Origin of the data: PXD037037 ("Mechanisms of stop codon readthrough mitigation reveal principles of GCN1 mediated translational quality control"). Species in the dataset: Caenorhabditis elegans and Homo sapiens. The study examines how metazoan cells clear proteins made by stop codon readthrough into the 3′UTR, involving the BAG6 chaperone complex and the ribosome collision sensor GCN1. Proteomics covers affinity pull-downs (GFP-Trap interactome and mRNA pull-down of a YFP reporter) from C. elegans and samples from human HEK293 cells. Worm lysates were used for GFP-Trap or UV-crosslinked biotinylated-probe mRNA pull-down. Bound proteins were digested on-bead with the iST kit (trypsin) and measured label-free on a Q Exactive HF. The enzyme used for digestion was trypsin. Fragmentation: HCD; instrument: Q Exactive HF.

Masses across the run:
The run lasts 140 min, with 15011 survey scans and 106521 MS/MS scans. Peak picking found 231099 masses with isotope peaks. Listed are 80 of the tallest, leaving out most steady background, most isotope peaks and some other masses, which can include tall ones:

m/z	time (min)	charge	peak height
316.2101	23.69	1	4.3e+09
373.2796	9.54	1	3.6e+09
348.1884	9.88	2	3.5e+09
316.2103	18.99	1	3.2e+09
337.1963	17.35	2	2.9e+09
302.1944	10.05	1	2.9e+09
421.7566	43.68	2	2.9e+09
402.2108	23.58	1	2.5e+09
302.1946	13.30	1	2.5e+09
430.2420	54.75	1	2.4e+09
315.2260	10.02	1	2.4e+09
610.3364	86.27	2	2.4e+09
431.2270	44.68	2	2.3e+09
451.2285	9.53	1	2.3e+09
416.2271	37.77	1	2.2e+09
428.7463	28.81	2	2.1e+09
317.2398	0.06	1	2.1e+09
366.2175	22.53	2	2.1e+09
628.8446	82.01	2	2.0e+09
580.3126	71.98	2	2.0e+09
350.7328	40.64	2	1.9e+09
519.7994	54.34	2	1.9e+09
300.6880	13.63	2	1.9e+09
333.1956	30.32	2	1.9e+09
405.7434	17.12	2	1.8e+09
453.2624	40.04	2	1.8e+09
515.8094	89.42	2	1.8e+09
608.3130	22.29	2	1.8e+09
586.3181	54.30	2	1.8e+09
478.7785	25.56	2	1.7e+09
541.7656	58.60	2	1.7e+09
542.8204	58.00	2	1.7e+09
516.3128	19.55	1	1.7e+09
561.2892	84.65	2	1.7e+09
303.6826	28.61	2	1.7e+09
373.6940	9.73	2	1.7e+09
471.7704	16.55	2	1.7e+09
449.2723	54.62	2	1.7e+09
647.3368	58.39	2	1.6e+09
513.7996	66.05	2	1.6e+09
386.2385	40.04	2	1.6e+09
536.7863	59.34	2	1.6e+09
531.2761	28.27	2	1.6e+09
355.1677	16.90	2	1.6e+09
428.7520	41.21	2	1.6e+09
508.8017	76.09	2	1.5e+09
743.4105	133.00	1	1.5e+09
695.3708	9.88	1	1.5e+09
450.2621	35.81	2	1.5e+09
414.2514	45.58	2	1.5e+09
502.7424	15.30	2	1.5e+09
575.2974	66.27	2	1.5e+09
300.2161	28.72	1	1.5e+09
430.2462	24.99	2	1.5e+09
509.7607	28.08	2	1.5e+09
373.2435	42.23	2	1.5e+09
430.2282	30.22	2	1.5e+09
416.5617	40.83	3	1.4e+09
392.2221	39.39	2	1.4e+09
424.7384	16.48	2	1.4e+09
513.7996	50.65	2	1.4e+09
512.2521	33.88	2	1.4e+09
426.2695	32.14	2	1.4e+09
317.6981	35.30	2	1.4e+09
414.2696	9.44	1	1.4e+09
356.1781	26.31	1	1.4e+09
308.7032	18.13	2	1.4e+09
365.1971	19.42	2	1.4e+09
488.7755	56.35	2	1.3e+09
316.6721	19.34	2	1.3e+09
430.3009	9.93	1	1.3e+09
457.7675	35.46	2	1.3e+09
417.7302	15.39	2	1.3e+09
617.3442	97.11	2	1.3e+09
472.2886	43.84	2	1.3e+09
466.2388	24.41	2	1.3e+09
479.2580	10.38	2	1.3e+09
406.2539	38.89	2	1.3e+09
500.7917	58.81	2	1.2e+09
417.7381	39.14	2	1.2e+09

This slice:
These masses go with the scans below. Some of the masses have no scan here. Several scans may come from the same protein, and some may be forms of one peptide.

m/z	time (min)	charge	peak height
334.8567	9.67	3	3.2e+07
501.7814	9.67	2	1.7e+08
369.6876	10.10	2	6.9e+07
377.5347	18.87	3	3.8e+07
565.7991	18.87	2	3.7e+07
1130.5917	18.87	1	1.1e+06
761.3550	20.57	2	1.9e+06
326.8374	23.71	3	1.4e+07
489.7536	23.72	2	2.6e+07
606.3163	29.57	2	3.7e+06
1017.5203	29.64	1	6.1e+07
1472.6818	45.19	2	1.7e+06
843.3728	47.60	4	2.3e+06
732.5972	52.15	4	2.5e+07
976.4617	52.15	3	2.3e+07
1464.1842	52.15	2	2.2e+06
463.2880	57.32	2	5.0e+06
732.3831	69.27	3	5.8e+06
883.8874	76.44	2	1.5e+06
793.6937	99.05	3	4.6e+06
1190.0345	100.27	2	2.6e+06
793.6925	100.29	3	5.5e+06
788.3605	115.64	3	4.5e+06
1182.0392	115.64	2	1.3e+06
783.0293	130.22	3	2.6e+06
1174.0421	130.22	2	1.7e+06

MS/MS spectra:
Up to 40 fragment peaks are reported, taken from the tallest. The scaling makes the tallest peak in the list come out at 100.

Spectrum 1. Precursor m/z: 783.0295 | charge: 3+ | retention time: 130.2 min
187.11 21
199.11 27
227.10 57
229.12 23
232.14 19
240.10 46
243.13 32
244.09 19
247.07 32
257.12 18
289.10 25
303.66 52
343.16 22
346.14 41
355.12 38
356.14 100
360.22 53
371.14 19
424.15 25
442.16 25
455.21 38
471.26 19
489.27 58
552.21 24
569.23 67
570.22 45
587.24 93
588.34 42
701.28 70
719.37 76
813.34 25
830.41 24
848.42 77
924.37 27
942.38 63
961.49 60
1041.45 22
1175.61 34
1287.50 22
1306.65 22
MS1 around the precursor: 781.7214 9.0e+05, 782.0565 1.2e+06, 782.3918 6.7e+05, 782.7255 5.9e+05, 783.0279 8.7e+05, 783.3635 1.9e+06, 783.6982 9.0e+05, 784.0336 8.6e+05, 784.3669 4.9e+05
Ions assigned: 360.22 = y3, 489.27 = y4, 588.34 = y5, 719.37 = y6, 848.42 = y7, 961.49 = y8, 1175.61 = y10, 1306.65 = y11, 257.12 = b2, 587.24 = b5, 813.34 = b7, 942.38 = b8, 1041.45 = b9, 1287.50 = b11, 471.26 = y4-H2O, 830.41 = y7-H2O, 240.10 = b2-NH3, 355.12 = b3-NH3, 442.16 = b4-NH3, 569.23 = b5-H2O, 570.22 = b5-NH3, 924.37 = b8-H2O, 199.11 = internal-PE-CO, 227.10 = internal-PE, 229.12 = internal-EV, 243.13 = internal-LE, 244.09 = internal-QD, 247.07 = internal-MD, 343.16 = internal-VEN, 346.14 = internal-VMD, 356.14 = internal-PEE, 455.21 = internal-PEEV, 701.28 = internal-PEEVMD
Call: QQDSQPEEVMDVLEMVENVK
Estimated probability: 99%

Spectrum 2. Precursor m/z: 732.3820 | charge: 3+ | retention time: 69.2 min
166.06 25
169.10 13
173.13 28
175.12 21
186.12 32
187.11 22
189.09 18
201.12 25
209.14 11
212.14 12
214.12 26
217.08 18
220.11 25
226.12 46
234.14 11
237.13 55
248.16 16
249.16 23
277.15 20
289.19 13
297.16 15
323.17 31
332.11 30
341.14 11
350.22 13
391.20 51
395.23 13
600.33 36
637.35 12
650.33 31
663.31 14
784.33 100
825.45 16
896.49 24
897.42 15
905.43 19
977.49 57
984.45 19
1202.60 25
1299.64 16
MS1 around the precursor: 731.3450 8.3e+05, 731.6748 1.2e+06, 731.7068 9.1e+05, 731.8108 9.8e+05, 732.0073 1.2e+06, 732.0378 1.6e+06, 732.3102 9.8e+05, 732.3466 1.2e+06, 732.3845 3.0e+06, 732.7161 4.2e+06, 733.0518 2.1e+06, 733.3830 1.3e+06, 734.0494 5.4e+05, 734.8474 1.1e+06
Ions assigned: 248.16 = y2, 395.23 = y3, 637.35 = y5, 977.49 = y8, 1202.60 = y10, 1299.64 = y11, 650.33 = y11²⁺, 600.33 = b6, 825.45 = b9, 896.49 = b10, 226.12 = internal-PAG, 297.16 = internal-APAG, 323.17 = internal-PPQ, 341.14 = internal-PQD, 663.31 = internal-PPQPQD
Call: VK[Carboxymethyl]ATAAPAGAPPQPQDLEFTK
Estimated probability: 35%
Other contenders: anything else, probability 65%

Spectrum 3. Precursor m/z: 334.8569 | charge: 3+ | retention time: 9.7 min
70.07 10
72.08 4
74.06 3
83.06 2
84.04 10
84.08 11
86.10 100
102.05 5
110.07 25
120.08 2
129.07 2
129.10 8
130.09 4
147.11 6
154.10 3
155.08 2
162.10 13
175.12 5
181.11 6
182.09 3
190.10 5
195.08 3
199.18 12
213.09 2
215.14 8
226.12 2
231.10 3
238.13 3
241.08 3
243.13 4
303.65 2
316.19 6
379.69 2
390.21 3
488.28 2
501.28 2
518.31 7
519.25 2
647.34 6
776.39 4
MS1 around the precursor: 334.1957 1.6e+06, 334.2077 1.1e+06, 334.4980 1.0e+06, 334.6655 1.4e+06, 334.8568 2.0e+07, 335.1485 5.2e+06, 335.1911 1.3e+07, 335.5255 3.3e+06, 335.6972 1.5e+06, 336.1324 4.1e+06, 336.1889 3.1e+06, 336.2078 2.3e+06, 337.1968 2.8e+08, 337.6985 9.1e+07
Ions assigned: 147.11 = y1, 74.06 = y1²⁺, 518.31 = y4, 647.34 = y5, 776.39 = y6, 129.10 = y1-H2O, 130.09 = y1-NH3, 501.28 = y4-NH3, 379.69 = y6-H2O²⁺, 199.18 = a2, 215.14 = internal-IE-CO, 243.13 = internal-IE, 84.04 = imm E-H2O, 84.08 = imm K-NH3, 86.10 = imm L/I, 102.05 = imm E
Call: LIEESQRK
Estimated probability: 99%

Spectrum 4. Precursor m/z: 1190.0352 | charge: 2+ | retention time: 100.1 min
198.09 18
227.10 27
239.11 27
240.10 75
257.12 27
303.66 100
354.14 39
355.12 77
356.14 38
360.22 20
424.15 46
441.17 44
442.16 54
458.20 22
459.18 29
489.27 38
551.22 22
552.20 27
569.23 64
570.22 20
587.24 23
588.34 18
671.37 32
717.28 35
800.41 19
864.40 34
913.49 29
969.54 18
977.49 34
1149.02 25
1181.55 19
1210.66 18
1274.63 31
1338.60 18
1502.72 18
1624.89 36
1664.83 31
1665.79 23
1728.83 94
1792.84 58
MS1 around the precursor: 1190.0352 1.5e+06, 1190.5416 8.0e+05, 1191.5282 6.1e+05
Compared with scan 1, the neutral mass is about 31.99 Da heavier. Shared peaks include that scan's b2, b5, y3, y4 and y5.
Ions assigned: 360.22 = y3, 489.27 = y4, 588.34 = y5, 864.40 = y7, 977.49 = y8, 1338.60 = y11, 1792.84 = y15, 257.12 = b2, 459.18 = b4, 587.24 = b5, 800.41 = y7-CH4SO, 913.49 = y8-CH4SO, 1274.63 = y11-CH4SO, 1728.83 = y15-CH4SO, 239.11 = b2-H2O, 240.10 = b2-NH3, 354.14 = b3-H2O, 355.12 = b3-NH3, 441.17 = b4-H2O, 442.16 = b4-NH3, 569.23 = b5-H2O, 570.22 = b5-NH3, 227.10 = internal-PE, 356.14 = internal-PEE, 717.28 = internal-PEEVM[Oxidation]D
Call: QQDSQPEEVM[Oxidation]DVLEM[Oxidation]VENVK
Estimated probability: 90%

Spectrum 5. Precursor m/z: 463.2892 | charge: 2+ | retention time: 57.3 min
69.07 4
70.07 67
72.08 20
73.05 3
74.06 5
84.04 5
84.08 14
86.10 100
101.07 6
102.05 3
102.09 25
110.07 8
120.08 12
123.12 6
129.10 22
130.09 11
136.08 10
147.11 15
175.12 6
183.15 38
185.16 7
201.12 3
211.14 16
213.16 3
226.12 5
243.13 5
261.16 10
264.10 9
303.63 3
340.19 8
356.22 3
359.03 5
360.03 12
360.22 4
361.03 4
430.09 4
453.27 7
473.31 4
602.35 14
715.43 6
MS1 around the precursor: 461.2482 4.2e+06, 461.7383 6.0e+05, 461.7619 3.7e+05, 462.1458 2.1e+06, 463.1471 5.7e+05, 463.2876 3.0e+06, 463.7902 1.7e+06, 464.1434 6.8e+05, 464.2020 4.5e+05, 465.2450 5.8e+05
Ions assigned: 147.11 = y1, 261.16 = y2, 360.22 = y3, 473.31 = y4, 602.35 = y5, 715.43 = y6, 211.14 = b2, 453.27 = b4, 129.10 = y1-H2O, 130.09 = y1-NH3, 183.15 = a2, 185.16 = internal-IV-CO, 213.16 = internal-IV, 243.13 = internal-IE, 340.19 = internal-PIE, 356.22 = internal-IEI, 70.07 = imm P, 72.08 = imm V, 84.04 = imm E-H2O, 84.08 = imm K-NH3, 86.10 = imm L/I, 102.05 = imm E
Call: IPIEIVNK
Estimated probability: 99%

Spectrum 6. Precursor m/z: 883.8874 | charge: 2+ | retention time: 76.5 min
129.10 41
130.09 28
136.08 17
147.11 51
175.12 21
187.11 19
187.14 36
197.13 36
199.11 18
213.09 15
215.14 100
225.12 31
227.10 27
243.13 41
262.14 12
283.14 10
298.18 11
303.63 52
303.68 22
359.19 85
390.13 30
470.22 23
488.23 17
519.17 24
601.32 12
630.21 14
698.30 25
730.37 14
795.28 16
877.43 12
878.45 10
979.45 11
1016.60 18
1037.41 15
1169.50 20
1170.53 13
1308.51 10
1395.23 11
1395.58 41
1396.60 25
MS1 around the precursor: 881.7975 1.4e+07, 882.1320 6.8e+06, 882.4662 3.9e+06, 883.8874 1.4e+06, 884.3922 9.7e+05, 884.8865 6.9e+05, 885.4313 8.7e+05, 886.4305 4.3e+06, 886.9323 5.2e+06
Ions assigned: 147.11 = y1, 262.14 = y2, 359.19 = y3, 488.23 = y4, 601.32 = y5, 730.37 = y6, 877.43 = y7, 1169.50 = y9, 698.30 = y11²⁺, 243.13 = b2, 1037.41 = b8, 129.10 = y1-H2O, 130.09 = y1-NH3, 470.22 = y4-H2O, 225.12 = b2-H2O, 215.14 = a2, 199.11 = internal-EP-CO, 213.09 = internal-PD, 227.10 = internal-EP, 390.13 = internal-PEM[Dioxidation], 519.17 = internal-EPEM[Dioxidation], 795.28 = internal-PEM[Dioxidation]EFE
Call: ELEPEM[Dioxidation]EFEIEPDK
Estimated probability: 90%

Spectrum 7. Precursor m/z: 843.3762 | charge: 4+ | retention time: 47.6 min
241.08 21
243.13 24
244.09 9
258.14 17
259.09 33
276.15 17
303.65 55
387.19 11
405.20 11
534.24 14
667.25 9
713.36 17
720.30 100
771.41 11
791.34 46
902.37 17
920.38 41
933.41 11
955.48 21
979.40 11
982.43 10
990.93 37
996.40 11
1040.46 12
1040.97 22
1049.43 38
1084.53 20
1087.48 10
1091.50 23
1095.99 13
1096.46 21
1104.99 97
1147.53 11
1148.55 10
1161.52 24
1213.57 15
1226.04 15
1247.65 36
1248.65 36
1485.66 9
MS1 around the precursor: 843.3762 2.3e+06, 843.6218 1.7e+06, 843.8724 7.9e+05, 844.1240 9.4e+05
Ions assigned: 276.15 = y2, 405.20 = y3, 534.24 = y4, 720.30 = y6, 791.34 = y7, 920.38 = y8, 1049.43 = y9, 713.36 = b6, 955.48 = b8, 1084.53 = b9, 1213.57 = b10, 933.41 = b16²⁺, 990.93 = b17²⁺, 1040.46 = b18²⁺, 1104.99 = b19²⁺, 1161.52 = b20²⁺, 1226.04 = b21²⁺, 258.14 = y2-H2O, 387.19 = y3-H2O, 902.37 = y8-H2O, 982.43 = b17-NH3²⁺, 1095.99 = b19-H2O²⁺, 1096.46 = b19-NH3²⁺, 241.08 = internal-EE-H2O, 243.13 = internal-EL, 244.09 = internal-N[Deamidated]Q, 259.09 = internal-EE
Call: VAQREEELEETGN[Deamidated]QHNDVEIEEAGEEEEK
Estimated probability: 40%
Other contenders: VAQREEELEETGNQHN[Deamidated]DVEIEEAGEEEEK, probability 35%; VAQREEELEETGNQ[Deamidated]HNDVEIEEAGEEEEK, probability 20%
The site of the modification is ambiguous.

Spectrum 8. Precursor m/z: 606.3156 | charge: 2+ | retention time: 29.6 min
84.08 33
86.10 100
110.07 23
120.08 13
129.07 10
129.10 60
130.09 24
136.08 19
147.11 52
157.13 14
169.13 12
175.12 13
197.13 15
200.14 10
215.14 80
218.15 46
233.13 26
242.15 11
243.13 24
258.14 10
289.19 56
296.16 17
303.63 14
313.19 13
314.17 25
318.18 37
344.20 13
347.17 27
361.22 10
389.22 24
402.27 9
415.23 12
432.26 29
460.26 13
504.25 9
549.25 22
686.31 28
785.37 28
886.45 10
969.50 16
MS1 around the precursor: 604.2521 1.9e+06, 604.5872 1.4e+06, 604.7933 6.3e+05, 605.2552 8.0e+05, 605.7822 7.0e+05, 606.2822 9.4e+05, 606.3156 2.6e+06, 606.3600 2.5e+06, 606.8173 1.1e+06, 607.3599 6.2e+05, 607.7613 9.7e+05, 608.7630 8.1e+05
Ions assigned: 147.11 = y1, 549.25 = y5, 686.31 = y6, 785.37 = y7, 969.50 = y9, 243.13 = b2, 314.17 = b3, 129.10 = y1-H2O, 130.09 = y1-NH3, 258.14 = y2-H2O, 296.16 = b3-H2O, 215.14 = a2, 84.08 = imm K-NH3, 86.10 = imm L/I, 110.07 = imm H
Call: EIAIVHSDAEK
Estimated probability: 99%

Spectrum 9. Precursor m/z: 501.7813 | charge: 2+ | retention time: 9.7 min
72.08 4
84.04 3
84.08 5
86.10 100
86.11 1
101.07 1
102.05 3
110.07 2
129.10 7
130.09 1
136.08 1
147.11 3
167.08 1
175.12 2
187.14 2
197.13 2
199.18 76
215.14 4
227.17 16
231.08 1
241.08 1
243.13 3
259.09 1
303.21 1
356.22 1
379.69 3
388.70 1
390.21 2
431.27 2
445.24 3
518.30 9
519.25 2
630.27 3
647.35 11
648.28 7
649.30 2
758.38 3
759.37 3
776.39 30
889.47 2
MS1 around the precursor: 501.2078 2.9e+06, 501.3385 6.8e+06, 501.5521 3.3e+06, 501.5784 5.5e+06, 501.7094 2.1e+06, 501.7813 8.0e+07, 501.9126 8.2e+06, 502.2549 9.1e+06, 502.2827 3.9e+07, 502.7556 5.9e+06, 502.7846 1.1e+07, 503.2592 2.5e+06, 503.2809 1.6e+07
Same neutral mass as scan 3, at another charge and at about the same time. Recurring here: that scan's y1, y4, y5 and y6.
Ions assigned: 147.11 = y1, 303.21 = y2, 431.27 = y3, 518.30 = y4, 647.35 = y5, 776.39 = y6, 388.70 = y6²⁺, 889.47 = y7, 445.24 = y7²⁺, 227.17 = b2, 356.22 = b3, 129.10 = y1-H2O, 130.09 = y1-NH3, 758.38 = y6-H2O, 379.69 = y6-H2O²⁺, 199.18 = a2, 215.14 = internal-IE-CO, 241.08 = internal-EE-H2O, 243.13 = internal-IE, 259.09 = internal-EE, 84.04 = imm E-H2O, 84.08 = imm K-NH3, 86.10 = imm L/I, 101.07 = imm Q, 102.05 = imm E
Call: LIEESQRK
Estimated probability: 99%

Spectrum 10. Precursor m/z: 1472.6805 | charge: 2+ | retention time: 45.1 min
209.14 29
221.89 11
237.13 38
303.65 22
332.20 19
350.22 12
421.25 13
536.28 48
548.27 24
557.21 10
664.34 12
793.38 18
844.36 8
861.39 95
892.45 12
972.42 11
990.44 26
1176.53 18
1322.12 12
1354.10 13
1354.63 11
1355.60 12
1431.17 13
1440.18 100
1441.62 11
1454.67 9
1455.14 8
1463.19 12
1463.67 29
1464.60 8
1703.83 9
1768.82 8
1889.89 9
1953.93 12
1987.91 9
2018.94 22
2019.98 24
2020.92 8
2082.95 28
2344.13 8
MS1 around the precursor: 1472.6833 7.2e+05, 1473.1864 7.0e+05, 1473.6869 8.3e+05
Ions assigned: 548.27 = y5, 861.39 = y8, 990.44 = y9, 1176.53 = y11, 1354.10 = y24²⁺, 237.13 = b2, 350.22 = b3, 421.25 = b4, 536.28 = b5, 664.34 = b6, 793.38 = b7, 892.45 = b8, 1953.93 = b17, 2082.95 = b18, 1355.60 = b24²⁺, 844.36 = y8-NH3, 972.42 = y9-H2O, 1987.91 = y18-CH4SO, 1322.12 = y24-CH4SO²⁺, 332.20 = b3-H2O, 1703.83 = b15-CH4SO, 209.14 = a2, 1440.18 = precursor-CH4SO²⁺, 1463.19 = precursor-H2O²⁺, 1463.67 = precursor-NH3²⁺
Call: HVIADQEVM[Oxidation]ETNRVESVEPSENEASK as its M+1 isotope
Estimated probability: 90%

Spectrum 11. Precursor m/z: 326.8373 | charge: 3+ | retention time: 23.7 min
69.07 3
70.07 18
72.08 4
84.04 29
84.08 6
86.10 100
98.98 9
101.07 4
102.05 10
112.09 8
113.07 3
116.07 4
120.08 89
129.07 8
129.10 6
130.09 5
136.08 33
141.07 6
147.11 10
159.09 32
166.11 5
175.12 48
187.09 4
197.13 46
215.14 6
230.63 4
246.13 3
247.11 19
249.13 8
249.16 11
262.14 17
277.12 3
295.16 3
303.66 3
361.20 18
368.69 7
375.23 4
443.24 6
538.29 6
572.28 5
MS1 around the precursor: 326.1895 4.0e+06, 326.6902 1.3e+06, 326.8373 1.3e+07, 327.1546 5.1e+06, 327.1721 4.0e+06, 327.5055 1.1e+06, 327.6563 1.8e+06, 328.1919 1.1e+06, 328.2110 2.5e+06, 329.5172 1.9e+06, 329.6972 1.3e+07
Ions assigned: 175.12 = y1, 166.11 = y2²⁺, 230.63 = y3²⁺, 295.16 = y4²⁺, 368.69 = y5²⁺, 443.24 = y3-NH3, 572.28 = y4-NH3, 102.05 = a1, 215.14 = a2, 277.12 = internal-FE, 84.04 = imm E-H2O, 86.10 = imm L/I, 112.09 = imm R-NH3, 120.08 = imm F
Call: ELFEERR
Estimated probability: 99%

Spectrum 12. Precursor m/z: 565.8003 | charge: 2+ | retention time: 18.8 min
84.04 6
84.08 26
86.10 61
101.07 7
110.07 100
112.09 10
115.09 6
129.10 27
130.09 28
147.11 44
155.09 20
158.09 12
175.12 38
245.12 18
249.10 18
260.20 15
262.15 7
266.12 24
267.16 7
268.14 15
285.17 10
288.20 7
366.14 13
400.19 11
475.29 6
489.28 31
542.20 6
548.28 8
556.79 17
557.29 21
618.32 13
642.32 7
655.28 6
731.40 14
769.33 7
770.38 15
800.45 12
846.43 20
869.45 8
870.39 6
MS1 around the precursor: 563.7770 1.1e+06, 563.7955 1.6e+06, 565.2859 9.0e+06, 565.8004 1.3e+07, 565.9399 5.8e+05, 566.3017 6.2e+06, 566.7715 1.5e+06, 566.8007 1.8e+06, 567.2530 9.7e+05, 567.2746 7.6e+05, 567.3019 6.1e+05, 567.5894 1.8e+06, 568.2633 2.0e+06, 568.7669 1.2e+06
Ions assigned: 175.12 = y1, 262.15 = y2, 489.28 = y5, 618.32 = y6, 731.40 = y7, 846.43 = y8, 285.17 = b2, 400.19 = b3, 642.32 = b5, 770.38 = b7, 869.45 = b8, 158.09 = y1-NH3, 245.12 = y2-NH3, 267.16 = b2-H2O, 268.14 = b2-NH3, 101.07 = a1, 556.79 = precursor-H2O²⁺, 557.29 = precursor-NH3²⁺, 84.04 = imm E-H2O, 86.10 = imm L/I, 112.09 = imm R-NH3
Call: QRDLEGAVSR
Estimated probability: 99%

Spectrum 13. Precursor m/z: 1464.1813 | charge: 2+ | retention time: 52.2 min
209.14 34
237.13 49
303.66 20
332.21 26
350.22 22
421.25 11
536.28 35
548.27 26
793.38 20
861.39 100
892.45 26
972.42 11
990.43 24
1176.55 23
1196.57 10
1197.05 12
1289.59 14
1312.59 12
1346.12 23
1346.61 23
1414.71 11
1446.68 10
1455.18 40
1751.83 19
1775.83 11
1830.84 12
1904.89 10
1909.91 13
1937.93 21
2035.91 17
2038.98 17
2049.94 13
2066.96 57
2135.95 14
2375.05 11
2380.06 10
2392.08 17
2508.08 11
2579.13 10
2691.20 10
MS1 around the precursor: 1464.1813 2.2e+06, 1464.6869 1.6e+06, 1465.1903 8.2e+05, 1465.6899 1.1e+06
Ions assigned: 548.27 = y5, 861.39 = y8, 990.43 = y9, 1176.55 = y11, 1775.83 = y16, 1904.89 = y17, 2035.91 = y18, 2392.08 = y21, 1196.57 = y21²⁺, 1289.59 = y23²⁺, 2691.20 = y24, 1346.12 = y24²⁺, 237.13 = b2, 350.22 = b3, 421.25 = b4, 536.28 = b5, 793.38 = b7, 892.45 = b8, 1751.83 = b15, 1937.93 = b17, 2066.96 = b18, 2380.06 = b21, 972.42 = y9-H2O, 2375.05 = y21-NH3, 332.21 = b3-H2O, 2049.94 = b18-NH3, 209.14 = a2, 2038.98 = a18, 1455.18 = precursor-H2O²⁺
Call: HVIADQEVMETNRVESVEPSENEASK
Estimated probability: 90%

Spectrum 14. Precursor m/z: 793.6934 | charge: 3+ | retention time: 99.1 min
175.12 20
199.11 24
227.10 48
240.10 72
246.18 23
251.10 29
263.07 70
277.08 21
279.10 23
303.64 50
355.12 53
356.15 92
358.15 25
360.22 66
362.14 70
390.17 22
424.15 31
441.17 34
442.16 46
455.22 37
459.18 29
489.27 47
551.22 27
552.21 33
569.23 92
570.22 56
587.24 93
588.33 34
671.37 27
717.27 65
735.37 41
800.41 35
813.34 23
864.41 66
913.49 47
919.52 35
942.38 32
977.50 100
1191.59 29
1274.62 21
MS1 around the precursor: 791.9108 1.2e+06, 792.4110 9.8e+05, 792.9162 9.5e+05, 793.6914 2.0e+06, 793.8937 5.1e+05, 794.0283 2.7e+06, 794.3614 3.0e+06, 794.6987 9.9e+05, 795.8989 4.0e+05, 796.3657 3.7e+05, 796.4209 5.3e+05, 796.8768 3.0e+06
Same neutral mass as scan 4, at another charge. The peaks in common include scan 4's b4, b5, y3, y4, y5, y7 and y8.
Ions assigned: 246.18 = y2, 360.22 = y3, 489.27 = y4, 588.33 = y5, 735.37 = y6, 864.41 = y7, 977.50 = y8, 1191.59 = y10, 459.18 = b4, 587.24 = b5, 813.34 = b7, 942.38 = b8, 671.37 = y6-CH4SO, 800.41 = y7-CH4SO, 913.49 = y8-CH4SO, 1274.62 = y11-CH4SO, 240.10 = b2-NH3, 355.12 = b3-NH3, 441.17 = b4-H2O, 442.16 = b4-NH3, 569.23 = b5-H2O, 570.22 = b5-NH3, 199.11 = internal-PE-CO, 227.10 = internal-PE, 263.07 = internal-M[Oxidation]D, 277.08 = internal-EM[Oxidation], 356.15 = internal-PEE, 362.14 = internal-VM[Oxidation]D, 390.17 = internal-LEM[Oxidation], 455.22 = internal-PEEV, 717.27 = internal-PEEVM[Oxidation]D
Call: QQDSQPEEVM[Oxidation]DVLEM[Oxidation]VENVK
Estimated probability: 99%

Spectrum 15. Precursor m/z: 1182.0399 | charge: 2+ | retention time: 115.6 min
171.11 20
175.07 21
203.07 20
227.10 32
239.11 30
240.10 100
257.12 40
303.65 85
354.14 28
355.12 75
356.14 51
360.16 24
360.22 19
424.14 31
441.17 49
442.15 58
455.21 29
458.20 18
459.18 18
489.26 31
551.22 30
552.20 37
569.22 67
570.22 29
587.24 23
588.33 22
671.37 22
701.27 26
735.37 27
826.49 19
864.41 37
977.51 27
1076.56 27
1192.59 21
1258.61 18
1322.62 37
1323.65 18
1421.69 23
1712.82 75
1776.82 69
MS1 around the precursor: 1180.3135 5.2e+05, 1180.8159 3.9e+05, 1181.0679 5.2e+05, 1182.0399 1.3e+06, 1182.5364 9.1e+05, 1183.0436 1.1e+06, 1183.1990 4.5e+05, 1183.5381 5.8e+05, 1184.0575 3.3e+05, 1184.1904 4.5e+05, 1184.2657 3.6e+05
Against scan 4, this peptide measures about 15.99 Da lighter. Recurring here: scan 4's b2, b4, b5, y3, y4, y5, y7 and y8. Moved by the same mass: scan 4's y11 to 1322.62, y15 to 1776.82.
Ions assigned: 360.22 = y3, 489.26 = y4, 588.33 = y5, 735.37 = y6, 864.41 = y7, 977.51 = y8, 1076.56 = y9, 1322.62 = y11, 1421.69 = y12, 1776.82 = y15, 257.12 = b2, 459.18 = b4, 587.24 = b5, 671.37 = y6-CH4SO, 239.11 = b2-H2O, 240.10 = b2-NH3, 354.14 = b3-H2O, 355.12 = b3-NH3, 441.17 = b4-H2O, 442.15 = b4-NH3, 569.22 = b5-H2O, 570.22 = b5-NH3, 175.07 = internal-DS-CO, 203.07 = internal-DS, 227.10 = internal-PE, 356.14 = internal-PEE, 360.16 = internal-EVM, 455.21 = internal-PEEV, 701.27 = internal-PEEVMD
Call: QQDSQPEEVMDVLEM[Oxidation]VENVK
Estimated probability: 99%

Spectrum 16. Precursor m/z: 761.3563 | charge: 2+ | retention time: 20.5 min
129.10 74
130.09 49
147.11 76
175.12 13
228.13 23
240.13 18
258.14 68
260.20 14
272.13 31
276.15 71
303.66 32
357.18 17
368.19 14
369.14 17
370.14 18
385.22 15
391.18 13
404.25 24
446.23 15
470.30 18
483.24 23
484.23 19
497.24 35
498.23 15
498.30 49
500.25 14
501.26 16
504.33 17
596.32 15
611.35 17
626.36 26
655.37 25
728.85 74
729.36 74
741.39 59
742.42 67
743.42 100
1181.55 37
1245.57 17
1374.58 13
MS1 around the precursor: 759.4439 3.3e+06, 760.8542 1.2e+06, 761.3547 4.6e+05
Ions assigned: 147.11 = y1, 276.15 = y2, 391.18 = y3, 272.13 = b2, 385.22 = b3, 498.30 = b4, 626.36 = b5, 741.39 = b6, 1245.57 = b10, 1374.58 = b11, 129.10 = y1-H2O, 130.09 = y1-NH3, 258.14 = y2-H2O, 368.19 = b3-NH3, 483.24 = b8-H2O²⁺, 1181.55 = b10-CH4SO, 728.85 = precursor-CH4SO²⁺, 357.18 = internal-IQD, 729.36 = precursor-CH4SO²⁺ 13C
Call: RDLIQDQNM[Oxidation]DEK as its M+1 isotope
Estimated probability: 99%

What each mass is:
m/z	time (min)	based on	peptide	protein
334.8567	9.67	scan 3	LIEESQRK	PNN
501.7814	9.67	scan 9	LIEESQRK	PNN
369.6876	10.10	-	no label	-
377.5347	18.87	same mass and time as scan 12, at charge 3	QRDLEGAVSR	PNN
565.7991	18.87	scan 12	QRDLEGAVSR	PNN
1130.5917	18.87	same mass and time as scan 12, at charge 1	QRDLEGAVSR	PNN
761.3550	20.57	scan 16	RDLIQDQNM[Oxidation]DEK as its M+1 isotope	PNN
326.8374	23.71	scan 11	ELFEERR	PNN
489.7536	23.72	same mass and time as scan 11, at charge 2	ELFEERR	PNN
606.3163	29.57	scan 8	EIAIVHSDAEK	PNN
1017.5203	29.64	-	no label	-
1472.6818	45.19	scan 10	HVIADQEVM[Oxidation]ETNRVESVEPSENEASK as its M+1 isotope	PNN
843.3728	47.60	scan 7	VAQREEELEETGN[Deamidated]QHNDVEIEEAGEEEEK (site uncertain)	PNN
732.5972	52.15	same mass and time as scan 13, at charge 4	HVIADQEVMETNRVESVEPSENEASK	PNN
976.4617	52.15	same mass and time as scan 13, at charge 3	HVIADQEVMETNRVESVEPSENEASK	PNN
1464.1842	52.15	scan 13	HVIADQEVMETNRVESVEPSENEASK	PNN
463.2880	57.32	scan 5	IPIEIVNK	STEAP2
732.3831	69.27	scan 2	VK[Carboxymethyl]ATAAPAGAPPQPQDLEFTK (only a guess)	UQCRC2, if the peptide is right
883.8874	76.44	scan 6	ELEPEM[Dioxidation]EFEIEPDK	PNN
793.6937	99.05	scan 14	QQDSQPEEVM[Oxidation]DVLEM[Oxidation]VENVK	PNN
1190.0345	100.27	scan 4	QQDSQPEEVM[Oxidation]DVLEM[Oxidation]VENVK	PNN
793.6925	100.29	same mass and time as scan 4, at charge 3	QQDSQPEEVM[Oxidation]DVLEM[Oxidation]VENVK	PNN
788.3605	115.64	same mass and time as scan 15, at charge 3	QQDSQPEEVMDVLEM[Oxidation]VENVK	PNN
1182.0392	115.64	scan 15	QQDSQPEEVMDVLEM[Oxidation]VENVK	PNN
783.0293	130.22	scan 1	QQDSQPEEVMDVLEMVENVK	PNN
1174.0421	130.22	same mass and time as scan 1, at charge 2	QQDSQPEEVMDVLEMVENVK	PNN

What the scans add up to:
- Scans 1, 3, 4, 6, 7, 8, 9, 10, 11, 12, 13, 14, 15 and 16: 9 peptides of Pinin (PNN, Q9H307, Homo sapiens). These scans cover residues 76-85, 126-137, 194-200, 255-262, 312-351 and 378-437 of its 717 residues.